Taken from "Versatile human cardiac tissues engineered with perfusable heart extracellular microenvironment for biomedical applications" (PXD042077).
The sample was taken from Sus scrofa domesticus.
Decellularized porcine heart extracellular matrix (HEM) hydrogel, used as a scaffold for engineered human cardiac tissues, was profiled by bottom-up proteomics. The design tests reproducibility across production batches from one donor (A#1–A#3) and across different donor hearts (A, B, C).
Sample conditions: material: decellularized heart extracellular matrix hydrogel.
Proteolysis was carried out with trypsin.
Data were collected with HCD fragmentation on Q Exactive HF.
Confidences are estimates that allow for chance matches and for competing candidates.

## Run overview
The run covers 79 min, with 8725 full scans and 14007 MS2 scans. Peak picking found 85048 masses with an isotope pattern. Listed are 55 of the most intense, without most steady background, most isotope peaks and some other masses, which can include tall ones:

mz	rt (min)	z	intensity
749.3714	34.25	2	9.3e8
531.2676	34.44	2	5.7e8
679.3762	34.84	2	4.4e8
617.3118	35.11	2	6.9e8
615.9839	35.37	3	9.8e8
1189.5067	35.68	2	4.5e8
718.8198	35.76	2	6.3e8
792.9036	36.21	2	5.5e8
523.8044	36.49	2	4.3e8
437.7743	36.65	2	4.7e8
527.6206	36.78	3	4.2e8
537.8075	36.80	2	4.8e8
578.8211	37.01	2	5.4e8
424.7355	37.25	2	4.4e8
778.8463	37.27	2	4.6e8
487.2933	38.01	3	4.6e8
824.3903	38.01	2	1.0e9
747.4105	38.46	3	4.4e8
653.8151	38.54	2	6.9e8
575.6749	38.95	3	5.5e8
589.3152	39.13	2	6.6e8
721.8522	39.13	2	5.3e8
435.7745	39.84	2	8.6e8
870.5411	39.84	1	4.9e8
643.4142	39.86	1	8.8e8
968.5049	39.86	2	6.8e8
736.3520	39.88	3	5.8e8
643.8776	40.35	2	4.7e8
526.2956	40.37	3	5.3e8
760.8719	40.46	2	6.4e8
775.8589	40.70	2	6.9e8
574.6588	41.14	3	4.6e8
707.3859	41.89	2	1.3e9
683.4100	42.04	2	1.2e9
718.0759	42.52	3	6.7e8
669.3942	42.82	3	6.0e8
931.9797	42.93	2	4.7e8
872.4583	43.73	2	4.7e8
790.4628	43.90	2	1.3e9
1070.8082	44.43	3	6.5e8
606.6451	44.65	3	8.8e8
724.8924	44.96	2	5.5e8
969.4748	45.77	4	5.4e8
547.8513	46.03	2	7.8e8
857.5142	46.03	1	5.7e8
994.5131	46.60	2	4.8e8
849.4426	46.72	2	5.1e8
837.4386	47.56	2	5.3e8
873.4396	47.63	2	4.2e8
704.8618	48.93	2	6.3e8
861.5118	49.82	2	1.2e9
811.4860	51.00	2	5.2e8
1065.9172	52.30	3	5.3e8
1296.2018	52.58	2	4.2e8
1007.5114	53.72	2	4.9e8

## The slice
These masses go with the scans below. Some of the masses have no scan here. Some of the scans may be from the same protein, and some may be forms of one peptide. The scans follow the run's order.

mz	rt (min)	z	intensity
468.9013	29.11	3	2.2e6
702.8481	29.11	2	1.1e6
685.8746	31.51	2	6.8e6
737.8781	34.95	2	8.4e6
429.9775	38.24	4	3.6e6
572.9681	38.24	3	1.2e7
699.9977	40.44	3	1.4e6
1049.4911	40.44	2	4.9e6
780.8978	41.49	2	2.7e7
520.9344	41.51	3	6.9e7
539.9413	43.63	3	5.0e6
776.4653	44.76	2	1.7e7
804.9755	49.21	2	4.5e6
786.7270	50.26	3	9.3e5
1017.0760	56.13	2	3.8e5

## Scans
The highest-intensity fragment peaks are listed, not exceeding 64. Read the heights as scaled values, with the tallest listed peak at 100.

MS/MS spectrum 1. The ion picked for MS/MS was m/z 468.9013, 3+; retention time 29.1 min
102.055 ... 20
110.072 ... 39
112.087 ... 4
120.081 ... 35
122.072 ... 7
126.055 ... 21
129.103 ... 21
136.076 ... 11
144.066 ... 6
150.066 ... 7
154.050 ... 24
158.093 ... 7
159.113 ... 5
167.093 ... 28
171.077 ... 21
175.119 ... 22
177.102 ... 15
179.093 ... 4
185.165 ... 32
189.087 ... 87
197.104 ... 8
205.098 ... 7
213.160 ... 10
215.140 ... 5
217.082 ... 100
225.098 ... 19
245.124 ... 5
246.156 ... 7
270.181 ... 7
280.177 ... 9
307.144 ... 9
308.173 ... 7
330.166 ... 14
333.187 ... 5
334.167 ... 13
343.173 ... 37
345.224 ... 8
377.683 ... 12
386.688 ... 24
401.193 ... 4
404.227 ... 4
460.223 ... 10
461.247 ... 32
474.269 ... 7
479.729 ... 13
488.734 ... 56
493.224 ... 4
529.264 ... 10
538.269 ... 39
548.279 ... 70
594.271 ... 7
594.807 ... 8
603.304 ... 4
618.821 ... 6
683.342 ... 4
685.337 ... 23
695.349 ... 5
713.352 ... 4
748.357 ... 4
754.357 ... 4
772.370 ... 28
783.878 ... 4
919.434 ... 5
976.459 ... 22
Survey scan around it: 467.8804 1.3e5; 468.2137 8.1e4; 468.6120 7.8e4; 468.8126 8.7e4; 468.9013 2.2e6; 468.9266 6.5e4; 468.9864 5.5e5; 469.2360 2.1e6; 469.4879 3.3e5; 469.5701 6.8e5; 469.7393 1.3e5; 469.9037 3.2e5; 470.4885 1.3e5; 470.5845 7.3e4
Rank 1: SEIVGFSHSGAASR (0.99)
Explained peaks: imm E = 102.055, imm H = 110.072, imm R-NH3 = 112.087, imm F = 120.081, y1-NH3 = 158.093, y1 = 175.119, GF-CO internal = 177.102, IV-CO internal = 185.165, a2 = 189.087, SH-CO internal = 197.104, GF internal = 205.098, IV internal = 213.160, b2 = 217.082, SH internal = 225.098, y2-NH3 = 245.124, IVG internal = 270.181, b3 = 330.166, y3 = 333.187, y7-H2O^2+ = 334.167, y7^2+ = 343.173, y8-H2O^2+ = 377.683, y8^2+ = 386.688, y4 = 404.227, y9^2+ = 460.223, y5 = 461.247, y10-H2O^2+ = 479.729, y10^2+ = 488.734, y11-H2O^2+ = 529.264, y11^2+ = 538.269, y6 = 548.279, y12^2+ = 594.807, y7 = 685.337, y8-H2O = 754.357, y8 = 772.370, y9 = 919.434, y10 = 976.459

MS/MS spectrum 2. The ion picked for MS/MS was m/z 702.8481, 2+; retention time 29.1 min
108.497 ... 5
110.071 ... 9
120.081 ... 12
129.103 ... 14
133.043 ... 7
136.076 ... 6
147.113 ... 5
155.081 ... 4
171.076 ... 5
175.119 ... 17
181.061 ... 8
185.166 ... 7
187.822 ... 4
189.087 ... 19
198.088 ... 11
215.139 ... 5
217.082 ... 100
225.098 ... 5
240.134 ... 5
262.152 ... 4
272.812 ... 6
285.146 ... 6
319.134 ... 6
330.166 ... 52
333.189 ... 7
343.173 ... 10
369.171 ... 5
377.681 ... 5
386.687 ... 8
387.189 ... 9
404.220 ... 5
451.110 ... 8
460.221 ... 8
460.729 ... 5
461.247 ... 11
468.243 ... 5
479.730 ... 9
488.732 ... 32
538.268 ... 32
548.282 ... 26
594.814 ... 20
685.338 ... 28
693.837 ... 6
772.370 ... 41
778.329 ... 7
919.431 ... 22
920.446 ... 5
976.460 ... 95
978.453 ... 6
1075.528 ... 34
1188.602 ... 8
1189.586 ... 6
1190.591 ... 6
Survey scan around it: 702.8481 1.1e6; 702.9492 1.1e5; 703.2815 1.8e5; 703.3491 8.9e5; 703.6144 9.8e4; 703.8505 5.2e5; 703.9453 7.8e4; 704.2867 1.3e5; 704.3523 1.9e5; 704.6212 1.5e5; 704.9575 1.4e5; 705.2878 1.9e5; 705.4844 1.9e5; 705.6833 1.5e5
The same neutral mass as scan 1, in a different charge state and at about the same time. Shared peaks include scan 1's y8, y8^2+, y9, y9^2+, y10, y10^2+, y11^2+ and y12^2+.
Rank 1: SEIVGFSHSGAASR (0.99)
Explained peaks: imm H = 110.071, imm F = 120.081, y1 = 175.119, a2 = 189.087, b2 = 217.082, SH internal = 225.098, y2 = 262.152, b3 = 330.166, y3 = 333.189, y7^2+ = 343.173, y8-H2O^2+ = 377.681, y8^2+ = 386.687, y9^2+ = 460.221, y5 = 461.247, b5-H2O = 468.243, y10-H2O^2+ = 479.730, y10^2+ = 488.732, y11^2+ = 538.268, y6 = 548.282, y12^2+ = 594.814, y7 = 685.338, precursor-H2O^2+ = 693.837, y8 = 772.370, y9 = 919.431, y10 = 976.460, y11 = 1075.528, y12 = 1188.602

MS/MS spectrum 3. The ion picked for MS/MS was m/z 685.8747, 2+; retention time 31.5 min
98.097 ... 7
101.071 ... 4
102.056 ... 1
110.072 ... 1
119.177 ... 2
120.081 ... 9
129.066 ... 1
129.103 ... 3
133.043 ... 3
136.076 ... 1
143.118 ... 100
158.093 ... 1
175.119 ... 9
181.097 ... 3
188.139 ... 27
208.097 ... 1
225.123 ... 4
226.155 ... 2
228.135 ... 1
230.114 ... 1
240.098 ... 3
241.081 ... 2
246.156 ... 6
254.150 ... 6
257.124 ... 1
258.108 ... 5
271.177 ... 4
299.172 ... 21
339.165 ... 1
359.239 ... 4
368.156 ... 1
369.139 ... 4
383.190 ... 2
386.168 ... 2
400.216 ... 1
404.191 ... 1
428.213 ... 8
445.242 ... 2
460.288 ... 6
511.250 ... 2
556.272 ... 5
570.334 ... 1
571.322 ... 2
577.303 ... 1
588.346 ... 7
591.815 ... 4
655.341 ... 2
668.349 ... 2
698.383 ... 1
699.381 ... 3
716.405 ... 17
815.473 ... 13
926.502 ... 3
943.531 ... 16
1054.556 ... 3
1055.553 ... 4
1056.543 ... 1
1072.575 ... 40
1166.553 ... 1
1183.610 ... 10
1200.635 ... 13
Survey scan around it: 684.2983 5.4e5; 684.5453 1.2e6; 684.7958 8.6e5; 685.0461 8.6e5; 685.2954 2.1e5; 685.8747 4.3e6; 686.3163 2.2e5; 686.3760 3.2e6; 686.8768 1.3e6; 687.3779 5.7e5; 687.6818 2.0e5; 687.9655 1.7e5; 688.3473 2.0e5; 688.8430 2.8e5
Rank 1: (+57.02)-IQEQVQQTLAR (0.85)
Explained peaks: imm Q = 101.071, imm E = 102.056, a1 = 143.118, y1-NH3 = 158.093, y1 = 175.119, QV internal = 228.135, QT internal = 230.114, QE-H2O internal = 240.098, y2 = 246.156, QQ internal = 257.124, QE internal = 258.108, a2 = 271.177, b2 = 299.172, y3 = 359.239, QEQ-H2O internal = 368.156, QEQ internal = 386.168, a3 = 400.216, b3 = 428.213, y4 = 460.288, b4 = 556.272, y5-H2O = 570.334, y5-NH3 = 571.322, y5 = 588.346, y10-H2O^2+ = 591.815, b5 = 655.341, y6-NH3 = 699.381, y6 = 716.405, y7 = 815.473, y8-NH3 = 926.502, y8 = 943.531, y9-H2O = 1054.556, y9-NH3 = 1055.553, y9 = 1072.575, y10-NH3 = 1183.610, y10 = 1200.635

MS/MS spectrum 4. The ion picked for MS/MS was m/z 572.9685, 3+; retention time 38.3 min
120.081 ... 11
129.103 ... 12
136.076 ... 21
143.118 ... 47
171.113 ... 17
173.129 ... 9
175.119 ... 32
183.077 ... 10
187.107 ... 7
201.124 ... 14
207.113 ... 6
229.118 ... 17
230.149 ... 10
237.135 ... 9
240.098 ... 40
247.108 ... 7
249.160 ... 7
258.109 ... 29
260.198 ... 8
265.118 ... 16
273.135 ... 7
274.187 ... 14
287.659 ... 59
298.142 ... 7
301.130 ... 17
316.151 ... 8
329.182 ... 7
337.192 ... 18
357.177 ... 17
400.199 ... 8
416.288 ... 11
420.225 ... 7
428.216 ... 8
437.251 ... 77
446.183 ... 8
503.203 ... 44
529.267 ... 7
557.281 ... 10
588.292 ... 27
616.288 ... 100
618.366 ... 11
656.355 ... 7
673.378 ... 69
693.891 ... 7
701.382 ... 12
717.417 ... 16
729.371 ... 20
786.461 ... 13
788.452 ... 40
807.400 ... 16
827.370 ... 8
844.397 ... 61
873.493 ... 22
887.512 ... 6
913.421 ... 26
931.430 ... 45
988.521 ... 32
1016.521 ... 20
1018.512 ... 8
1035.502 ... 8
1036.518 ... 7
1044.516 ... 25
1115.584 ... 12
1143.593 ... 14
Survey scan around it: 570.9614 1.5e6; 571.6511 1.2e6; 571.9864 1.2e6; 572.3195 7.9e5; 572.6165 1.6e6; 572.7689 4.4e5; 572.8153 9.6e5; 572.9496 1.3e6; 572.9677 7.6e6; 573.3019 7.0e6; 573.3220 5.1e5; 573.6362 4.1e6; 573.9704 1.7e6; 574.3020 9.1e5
Rank 1: RC(+57.02)EGLIDSLVHYVR (0.99)
Explained peaks: imm Y = 136.076, GL-CO internal = 143.118, GL internal = 171.113, SL-CO internal = 173.129, y1 = 175.119, SL internal = 201.124, ID internal = 229.118, VH internal = 237.135, HY-CO internal = 273.135, y2 = 274.187, y4^2+ = 287.659, IDS-H2O internal = 298.142, HY internal = 301.130, IDS internal = 316.151, y5^2+ = 337.192, VHY internal = 400.199, y3-NH3 = 420.225, y3 = 437.251, b3 = 446.183, b4 = 503.203, y4-NH3 = 557.281, a5 = 588.292, b5 = 616.288, y5-NH3 = 656.355, y5 = 673.378, b6 = 729.371, y6 = 786.461, b7-NH3 = 827.370, b7 = 844.397, y7 = 873.493, b8-H2O = 913.421, b8 = 931.430, y8 = 988.521, a9 = 1016.521, b9 = 1044.516, a10 = 1115.584, b10 = 1143.593

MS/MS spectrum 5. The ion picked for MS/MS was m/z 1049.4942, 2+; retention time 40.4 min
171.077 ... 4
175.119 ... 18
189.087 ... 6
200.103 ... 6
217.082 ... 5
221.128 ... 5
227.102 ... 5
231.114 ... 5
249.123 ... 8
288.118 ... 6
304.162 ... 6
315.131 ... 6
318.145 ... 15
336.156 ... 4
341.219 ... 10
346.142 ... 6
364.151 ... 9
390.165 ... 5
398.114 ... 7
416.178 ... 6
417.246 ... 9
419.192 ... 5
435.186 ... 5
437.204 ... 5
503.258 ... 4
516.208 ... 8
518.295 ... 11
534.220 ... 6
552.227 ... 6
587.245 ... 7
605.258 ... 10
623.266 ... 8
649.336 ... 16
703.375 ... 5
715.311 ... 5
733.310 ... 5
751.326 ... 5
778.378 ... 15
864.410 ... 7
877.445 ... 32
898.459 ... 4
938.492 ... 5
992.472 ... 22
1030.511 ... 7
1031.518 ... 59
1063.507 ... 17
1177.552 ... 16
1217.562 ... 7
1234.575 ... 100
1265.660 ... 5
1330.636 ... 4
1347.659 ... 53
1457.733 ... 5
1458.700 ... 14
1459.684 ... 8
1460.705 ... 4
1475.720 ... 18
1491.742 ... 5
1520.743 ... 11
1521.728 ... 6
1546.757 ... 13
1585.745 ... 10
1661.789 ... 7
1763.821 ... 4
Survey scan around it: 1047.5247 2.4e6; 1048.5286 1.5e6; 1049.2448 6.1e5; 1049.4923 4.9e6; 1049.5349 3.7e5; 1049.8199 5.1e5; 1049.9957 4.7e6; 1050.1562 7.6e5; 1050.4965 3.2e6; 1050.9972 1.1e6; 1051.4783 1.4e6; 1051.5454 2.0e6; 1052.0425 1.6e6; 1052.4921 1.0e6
Rank 1: STFTDAQLGNADVEMTLER (0.99)
Explained peaks: b2-H2O = 171.077, y1 = 175.119, b2 = 189.087, AQ internal = 200.103, TD internal = 217.082, TF-CO internal = 221.128, TF-H2O internal = 231.114, TF internal = 249.123, TDA internal = 288.118, y2 = 304.162, DAQ internal = 315.131, b3-H2O = 318.145, b3 = 336.156, FTD-H2O internal = 346.142, FTD internal = 364.151, TDAQ internal = 416.178, y3 = 417.246, b4-H2O = 419.192, FTDA internal = 435.186, b4 = 437.204, y4 = 518.295, b5-H2O = 534.220, b5 = 552.227, b6-H2O = 605.258, b6 = 623.266, y5 = 649.336, b7-H2O = 733.310, b7 = 751.326, y6 = 778.378, b8 = 864.410, y7 = 877.445, y8 = 992.472, y9 = 1063.507, y10 = 1177.552, y11 = 1234.575, y12-NH3 = 1330.636, y12 = 1347.659, y13-NH3 = 1458.700, y13 = 1475.720, y14 = 1546.757, y15 = 1661.789

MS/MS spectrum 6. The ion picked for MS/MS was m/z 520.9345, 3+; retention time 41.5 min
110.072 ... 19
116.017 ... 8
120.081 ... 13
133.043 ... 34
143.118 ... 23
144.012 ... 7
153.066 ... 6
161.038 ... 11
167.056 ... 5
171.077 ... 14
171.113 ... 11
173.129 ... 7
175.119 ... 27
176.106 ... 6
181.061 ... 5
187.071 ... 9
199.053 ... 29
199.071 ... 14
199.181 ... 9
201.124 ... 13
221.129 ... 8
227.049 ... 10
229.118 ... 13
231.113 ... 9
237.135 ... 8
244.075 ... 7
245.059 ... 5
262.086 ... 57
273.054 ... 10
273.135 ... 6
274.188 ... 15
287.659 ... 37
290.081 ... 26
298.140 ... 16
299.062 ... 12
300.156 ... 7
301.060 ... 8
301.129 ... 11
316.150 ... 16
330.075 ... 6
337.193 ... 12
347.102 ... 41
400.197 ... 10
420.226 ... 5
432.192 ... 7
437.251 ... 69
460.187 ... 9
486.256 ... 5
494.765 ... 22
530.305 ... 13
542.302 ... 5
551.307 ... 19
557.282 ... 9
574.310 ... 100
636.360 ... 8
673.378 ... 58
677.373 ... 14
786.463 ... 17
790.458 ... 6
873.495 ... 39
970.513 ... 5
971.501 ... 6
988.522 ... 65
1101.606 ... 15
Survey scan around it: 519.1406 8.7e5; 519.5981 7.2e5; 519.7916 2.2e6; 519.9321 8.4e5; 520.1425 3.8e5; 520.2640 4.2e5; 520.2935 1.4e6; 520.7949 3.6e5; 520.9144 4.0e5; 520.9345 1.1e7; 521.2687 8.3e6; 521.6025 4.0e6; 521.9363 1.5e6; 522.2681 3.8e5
Compared with scan 4, the neutral mass is about 156.10 Da lighter. Shared peaks include that scan's y2, y3, y4^2+, y5, y5^2+, y6, y7 and y8. Shifted by that mass: scan 4's b3 to 290.081 (b2 here), b4 to 347.102 (b3 here), b5 to 460.187 (b4 here).
Rank 1: C(+57.02)EGLIDSLVHYVR (0.99)
Explained peaks: imm H = 110.072, a1 = 133.043, GL-CO internal = 143.118, GL internal = 171.113, SL-CO internal = 173.129, y1 = 175.119, EG internal = 187.071, SL internal = 201.124, ID internal = 229.118, VH internal = 237.135, a2 = 262.086, HY-CO internal = 273.135, y2 = 274.188, y4^2+ = 287.659, b2 = 290.081, IDS-H2O internal = 298.140, EGL internal = 300.156, HY internal = 301.129, IDS internal = 316.150, y5^2+ = 337.193, b3 = 347.102, VHY internal = 400.197, y3-NH3 = 420.226, a4 = 432.192, y3 = 437.251, b4 = 460.187, y8-NH3^2+ = 486.256, y8^2+ = 494.765, y9-H2O^2+ = 542.302, y9^2+ = 551.307, y4-NH3 = 557.282, y4 = 574.310, y11^2+ = 636.360, y5 = 673.378, y6 = 786.463, y7 = 873.495, y8-H2O = 970.513, y8-NH3 = 971.501, y8 = 988.522, y9 = 1101.606

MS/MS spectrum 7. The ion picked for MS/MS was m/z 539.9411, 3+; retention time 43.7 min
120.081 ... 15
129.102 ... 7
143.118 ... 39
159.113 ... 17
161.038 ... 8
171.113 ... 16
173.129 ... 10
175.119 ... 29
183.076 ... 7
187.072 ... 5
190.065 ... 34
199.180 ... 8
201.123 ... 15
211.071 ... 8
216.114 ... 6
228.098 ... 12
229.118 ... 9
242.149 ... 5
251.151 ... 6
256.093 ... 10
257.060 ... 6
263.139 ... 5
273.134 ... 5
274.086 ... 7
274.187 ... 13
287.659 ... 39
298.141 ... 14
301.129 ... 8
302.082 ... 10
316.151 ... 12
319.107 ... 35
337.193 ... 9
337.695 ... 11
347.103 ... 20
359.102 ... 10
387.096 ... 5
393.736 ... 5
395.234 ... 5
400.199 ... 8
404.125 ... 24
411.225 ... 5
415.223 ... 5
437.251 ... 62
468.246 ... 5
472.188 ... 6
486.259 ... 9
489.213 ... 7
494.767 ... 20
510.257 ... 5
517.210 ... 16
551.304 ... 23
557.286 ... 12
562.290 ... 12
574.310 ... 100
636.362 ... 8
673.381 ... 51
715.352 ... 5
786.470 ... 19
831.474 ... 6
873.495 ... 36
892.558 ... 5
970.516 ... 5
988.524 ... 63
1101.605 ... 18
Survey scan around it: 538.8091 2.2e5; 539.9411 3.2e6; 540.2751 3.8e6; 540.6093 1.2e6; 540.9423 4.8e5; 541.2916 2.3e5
Compared with scan 6, the neutral mass is about 57.02 Da heavier. Recurring here: that scan's y5^2+, y6, y7, y8, y8^2+, y9, y9^2+ and y11^2+. Moved by the same mass: that scan's b2 to 347.103, b3 to 404.125, b4 to 517.210.
Rank 1: (+57.02)-C(+57.02)EGLIDSLVHYVR (0.85); else C(+57.02)E(+57.02)GLIDSLVHYVR (0.05)
Localization is not certain.
Explained peaks (first sequence): GL-CO internal = 143.118, GL internal = 171.113, SL-CO internal = 173.129, y1 = 175.119, EG internal = 187.072, a1 = 190.065, SL internal = 201.123, ID internal = 229.118, YV internal = 263.139, HY-CO internal = 273.134, y2 = 274.187, y4^2+ = 287.659, IDS-H2O internal = 298.141, HY internal = 301.129, IDS internal = 316.151, a2 = 319.107, y5^2+ = 337.193, b2 = 347.103, y6^2+ = 393.736, VHY internal = 400.199, b3 = 404.125, y3 = 437.251, a4 = 489.213, y8^2+ = 494.767, b4 = 517.210, y9^2+ = 551.304, y4-NH3 = 557.286, y4 = 574.310, y11^2+ = 636.362, y5 = 673.381, y6 = 786.470, y7 = 873.495, y8-H2O = 970.516, y8 = 988.524, y9 = 1101.605

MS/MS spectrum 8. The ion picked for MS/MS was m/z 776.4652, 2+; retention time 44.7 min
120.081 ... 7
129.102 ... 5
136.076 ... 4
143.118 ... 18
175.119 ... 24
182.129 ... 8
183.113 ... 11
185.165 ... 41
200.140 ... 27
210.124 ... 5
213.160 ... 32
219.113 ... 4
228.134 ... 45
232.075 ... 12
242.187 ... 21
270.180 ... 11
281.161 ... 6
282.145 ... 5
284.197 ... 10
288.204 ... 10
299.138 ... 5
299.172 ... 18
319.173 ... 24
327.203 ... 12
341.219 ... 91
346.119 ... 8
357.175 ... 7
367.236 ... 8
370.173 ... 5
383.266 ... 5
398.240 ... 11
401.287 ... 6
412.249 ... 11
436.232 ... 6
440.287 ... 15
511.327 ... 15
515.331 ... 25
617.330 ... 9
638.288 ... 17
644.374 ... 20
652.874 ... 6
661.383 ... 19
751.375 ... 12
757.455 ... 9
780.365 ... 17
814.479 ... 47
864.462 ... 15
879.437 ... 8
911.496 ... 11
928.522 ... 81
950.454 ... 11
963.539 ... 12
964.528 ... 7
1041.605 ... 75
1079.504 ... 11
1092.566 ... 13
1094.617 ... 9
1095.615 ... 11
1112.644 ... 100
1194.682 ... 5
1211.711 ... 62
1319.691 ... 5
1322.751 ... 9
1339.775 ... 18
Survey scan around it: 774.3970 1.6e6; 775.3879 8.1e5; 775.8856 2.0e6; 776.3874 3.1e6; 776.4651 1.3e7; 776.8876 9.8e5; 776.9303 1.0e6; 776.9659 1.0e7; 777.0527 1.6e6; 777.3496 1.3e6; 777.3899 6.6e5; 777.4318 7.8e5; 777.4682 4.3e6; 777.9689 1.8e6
Rank 1: IVQVALNGLENILR (0.99)
Explained peaks: y1 = 175.119, a2 = 185.165, VQ-CO internal = 200.140, b2 = 213.160, VQ internal = 228.134, VAL internal = 284.197, y2 = 288.204, QVA internal = 299.172, VQV internal = 327.203, b3 = 341.219, LEN internal = 357.175, VQVA internal = 398.240, y3 = 401.287, b4 = 440.287, b5 = 511.327, y4 = 515.331, y5 = 644.374, y12-H2O^2+ = 661.383, y6 = 757.455, y7 = 814.479, y8-NH3 = 911.496, y8 = 928.522, y9 = 1041.605, y10-NH3 = 1095.615, y10 = 1112.644, y11-NH3 = 1194.682, y11 = 1211.711, y12-NH3 = 1322.751, y12 = 1339.775
Probably mixed in: AC(+57.02)NLEVILGFDGSR, 2+, precursor 775.88. Ions: b2 = 232.075, y3 = 319.173, b3 = 346.119, y6 = 638.288, y7 = 751.375, y8 = 864.462, y10 = 1092.566, y12 = 1319.691

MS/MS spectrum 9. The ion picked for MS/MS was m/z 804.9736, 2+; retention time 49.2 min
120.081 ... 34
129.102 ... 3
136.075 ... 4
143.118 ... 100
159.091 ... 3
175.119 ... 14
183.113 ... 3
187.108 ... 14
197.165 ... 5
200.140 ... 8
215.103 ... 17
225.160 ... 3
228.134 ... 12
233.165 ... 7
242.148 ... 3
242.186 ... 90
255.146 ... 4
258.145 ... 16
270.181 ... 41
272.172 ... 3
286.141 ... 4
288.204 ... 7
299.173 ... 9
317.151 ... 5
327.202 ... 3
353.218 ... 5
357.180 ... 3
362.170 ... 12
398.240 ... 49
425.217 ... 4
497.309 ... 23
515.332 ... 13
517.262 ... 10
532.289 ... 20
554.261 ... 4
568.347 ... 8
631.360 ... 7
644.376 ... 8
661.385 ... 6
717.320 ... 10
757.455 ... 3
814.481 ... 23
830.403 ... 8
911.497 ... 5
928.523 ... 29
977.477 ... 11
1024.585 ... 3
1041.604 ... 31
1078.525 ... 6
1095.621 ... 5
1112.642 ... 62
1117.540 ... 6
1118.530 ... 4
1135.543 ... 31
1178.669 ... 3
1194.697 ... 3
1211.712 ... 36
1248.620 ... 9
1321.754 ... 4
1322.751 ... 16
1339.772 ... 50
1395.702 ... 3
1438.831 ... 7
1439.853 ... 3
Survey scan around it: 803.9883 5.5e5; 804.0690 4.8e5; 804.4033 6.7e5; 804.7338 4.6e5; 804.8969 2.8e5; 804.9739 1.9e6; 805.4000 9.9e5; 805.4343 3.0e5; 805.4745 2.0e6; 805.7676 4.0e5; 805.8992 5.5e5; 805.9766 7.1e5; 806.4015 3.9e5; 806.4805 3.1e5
Against scan 8, this peptide measures about 57.02 Da heavier. Shared peaks include that scan's y5, y6, y7, y8, y9, y10, y11 and y12. Shifted by that mass: scan 8's b2 to 270.181, b3 to 398.240, b4 to 497.309, b5 to 568.347.
Rank 1: (+57.02)-IVQVALNGLENILR (0.85)
Explained peaks: a1 = 143.118, y1 = 175.119, VQ-CO internal = 200.140, VQ internal = 228.134, a2 = 242.186, b2 = 270.181, y2 = 288.204, QVA internal = 299.173, VQV internal = 327.202, LEN internal = 357.180, b3 = 398.240, b4 = 497.309, y4 = 515.332, b5 = 568.347, y5 = 644.376, y12-H2O^2+ = 661.385, y6 = 757.455, y7 = 814.481, y8-NH3 = 911.497, y8 = 928.523, y9-NH3 = 1024.585, y9 = 1041.604, y10-NH3 = 1095.621, y10 = 1112.642, y11-NH3 = 1194.697, y11 = 1211.712, b12 = 1321.754, y12-NH3 = 1322.751, y12 = 1339.772, y13 = 1438.831

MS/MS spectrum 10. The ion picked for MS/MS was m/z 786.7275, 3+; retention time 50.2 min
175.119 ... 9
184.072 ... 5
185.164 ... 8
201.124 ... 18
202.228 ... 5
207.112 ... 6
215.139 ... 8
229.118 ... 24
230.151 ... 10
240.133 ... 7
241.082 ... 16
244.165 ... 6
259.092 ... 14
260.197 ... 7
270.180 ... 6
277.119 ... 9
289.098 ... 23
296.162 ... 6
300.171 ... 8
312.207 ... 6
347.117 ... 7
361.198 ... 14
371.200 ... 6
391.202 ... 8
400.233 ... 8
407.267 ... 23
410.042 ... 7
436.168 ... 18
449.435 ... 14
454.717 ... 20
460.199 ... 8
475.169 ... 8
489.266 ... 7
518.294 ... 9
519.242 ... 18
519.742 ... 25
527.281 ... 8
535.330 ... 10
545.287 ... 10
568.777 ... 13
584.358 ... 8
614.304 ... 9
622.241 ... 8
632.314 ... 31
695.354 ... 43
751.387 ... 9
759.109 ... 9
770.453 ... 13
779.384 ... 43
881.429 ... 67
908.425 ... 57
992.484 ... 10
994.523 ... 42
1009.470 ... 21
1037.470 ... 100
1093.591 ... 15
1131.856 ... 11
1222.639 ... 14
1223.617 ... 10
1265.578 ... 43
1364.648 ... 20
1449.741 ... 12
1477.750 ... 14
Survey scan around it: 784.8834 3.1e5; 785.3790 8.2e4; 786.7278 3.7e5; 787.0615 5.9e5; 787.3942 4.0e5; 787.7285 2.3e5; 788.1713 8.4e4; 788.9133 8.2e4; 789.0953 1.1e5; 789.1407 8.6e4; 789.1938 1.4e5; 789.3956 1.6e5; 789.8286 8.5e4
Rank 1: (+57.02)-RFPSSFEEVEVLWC(+57.02)QFLK (0.70)
Explained peaks: EV-CO internal = 201.124, EV internal = 229.118, EE-H2O internal = 241.082, EE internal = 259.092, y2 = 260.197, FE internal = 277.119, C(+57.02)Q internal = 289.098, LW internal = 300.171, WC(+57.02) internal = 347.117, b2 = 361.198, y3 = 407.267, C(+57.02)QF internal = 436.168, b7^2+ = 454.717, LWC(+57.02) internal = 460.199, y4-NH3 = 518.294, b8^2+ = 519.242, b4-H2O = 527.281, y4 = 535.330, b4 = 545.287, b9^2+ = 568.777, b5-H2O = 614.304, WC(+57.02)QF internal = 622.241, b5 = 632.314, y5 = 695.354, a6 = 751.387, b6 = 779.384, y6 = 881.429, b7 = 908.425, y7 = 994.523, a8 = 1009.470, b8 = 1037.470, y8 = 1093.591, y9 = 1222.639, b10 = 1265.578, b11 = 1364.648, a12 = 1449.741, b12 = 1477.750

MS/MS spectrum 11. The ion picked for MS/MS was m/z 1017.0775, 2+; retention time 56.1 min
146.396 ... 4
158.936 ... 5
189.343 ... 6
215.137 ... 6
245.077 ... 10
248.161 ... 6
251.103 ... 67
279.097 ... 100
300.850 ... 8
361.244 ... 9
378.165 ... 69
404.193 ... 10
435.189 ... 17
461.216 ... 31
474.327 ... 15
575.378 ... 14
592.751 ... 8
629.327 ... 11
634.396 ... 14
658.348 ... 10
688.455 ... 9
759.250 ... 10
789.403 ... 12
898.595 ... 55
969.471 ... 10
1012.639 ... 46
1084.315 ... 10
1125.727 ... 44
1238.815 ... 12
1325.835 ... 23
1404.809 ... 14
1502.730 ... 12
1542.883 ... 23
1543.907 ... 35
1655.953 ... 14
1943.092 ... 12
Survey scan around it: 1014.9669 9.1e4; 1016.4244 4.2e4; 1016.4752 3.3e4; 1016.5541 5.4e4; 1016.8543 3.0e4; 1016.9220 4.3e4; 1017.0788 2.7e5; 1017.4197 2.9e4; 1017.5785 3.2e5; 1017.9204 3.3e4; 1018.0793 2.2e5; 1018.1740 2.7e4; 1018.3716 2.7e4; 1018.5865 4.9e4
Rank 1: DYVLGC(+57.02)SILNPLLTLLTK (0.99)
Explained peaks: LT internal = 215.137, y2 = 248.161, a2 = 251.103, b2 = 279.097, y3 = 361.244, b3 = 378.165, y4 = 474.327, y5 = 575.378, y6 = 688.455, y8 = 898.595, y9 = 1012.639, y10 = 1125.727, y11 = 1238.815, y12 = 1325.835, y14 = 1542.883, y15 = 1655.953

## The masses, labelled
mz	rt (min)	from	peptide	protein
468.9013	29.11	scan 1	SEIVGFSHSGAASR	Plakophilin-2 (A0A8D1DS23)
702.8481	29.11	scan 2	SEIVGFSHSGAASR	Plakophilin-2 (A0A8D1DS23)
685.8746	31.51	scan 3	(+57.02)-IQEQVQQTLAR	Plakophilin-2 (A0A8D1DS23)
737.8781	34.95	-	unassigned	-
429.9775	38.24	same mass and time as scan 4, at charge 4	RC(+57.02)EGLIDSLVHYVR	Plakophilin-2 (A0A8D1DS23)
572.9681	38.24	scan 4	RC(+57.02)EGLIDSLVHYVR	Plakophilin-2 (A0A8D1DS23)
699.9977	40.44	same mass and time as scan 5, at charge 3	STFTDAQLGNADVEMTLER	Plakophilin-2 (A0A8D1DS23)
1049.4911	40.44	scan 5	STFTDAQLGNADVEMTLER	Plakophilin-2 (A0A8D1DS23)
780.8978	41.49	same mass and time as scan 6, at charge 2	C(+57.02)EGLIDSLVHYVR	Plakophilin-2 (A0A8D1DS23)
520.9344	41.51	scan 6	C(+57.02)EGLIDSLVHYVR	Plakophilin-2 (A0A8D1DS23)
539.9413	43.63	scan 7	(+57.02)-C(+57.02)EGLIDSLVHYVR (site uncertain)	Plakophilin-2 (A0A8D1DS23)
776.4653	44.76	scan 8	IVQVALNGLENILR	KPNA1
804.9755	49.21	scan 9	(+57.02)-IVQVALNGLENILR	KPNA1
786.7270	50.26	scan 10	(+57.02)-RFPSSFEEVEVLWC(+57.02)QFLK (uncertain)	Plectin (A0A480MMV1), if the peptide is right
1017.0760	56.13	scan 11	DYVLGC(+57.02)SILNPLLTLLTK	a variant or close relative of KPNA1

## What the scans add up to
- Scans 1, 2, 3, 4, 5, 6 and 7: 5 peptides of Plakophilin-2 (A0A8D1DS23). These scans cover residues 56-66, 197-210, 332-350 and 529-542 of its 831 residues.
- Scans 8, 9 and 11: 2 peptides of Importin subunit alpha (KPNA1, A0A0B8RTI9) or of its close relatives.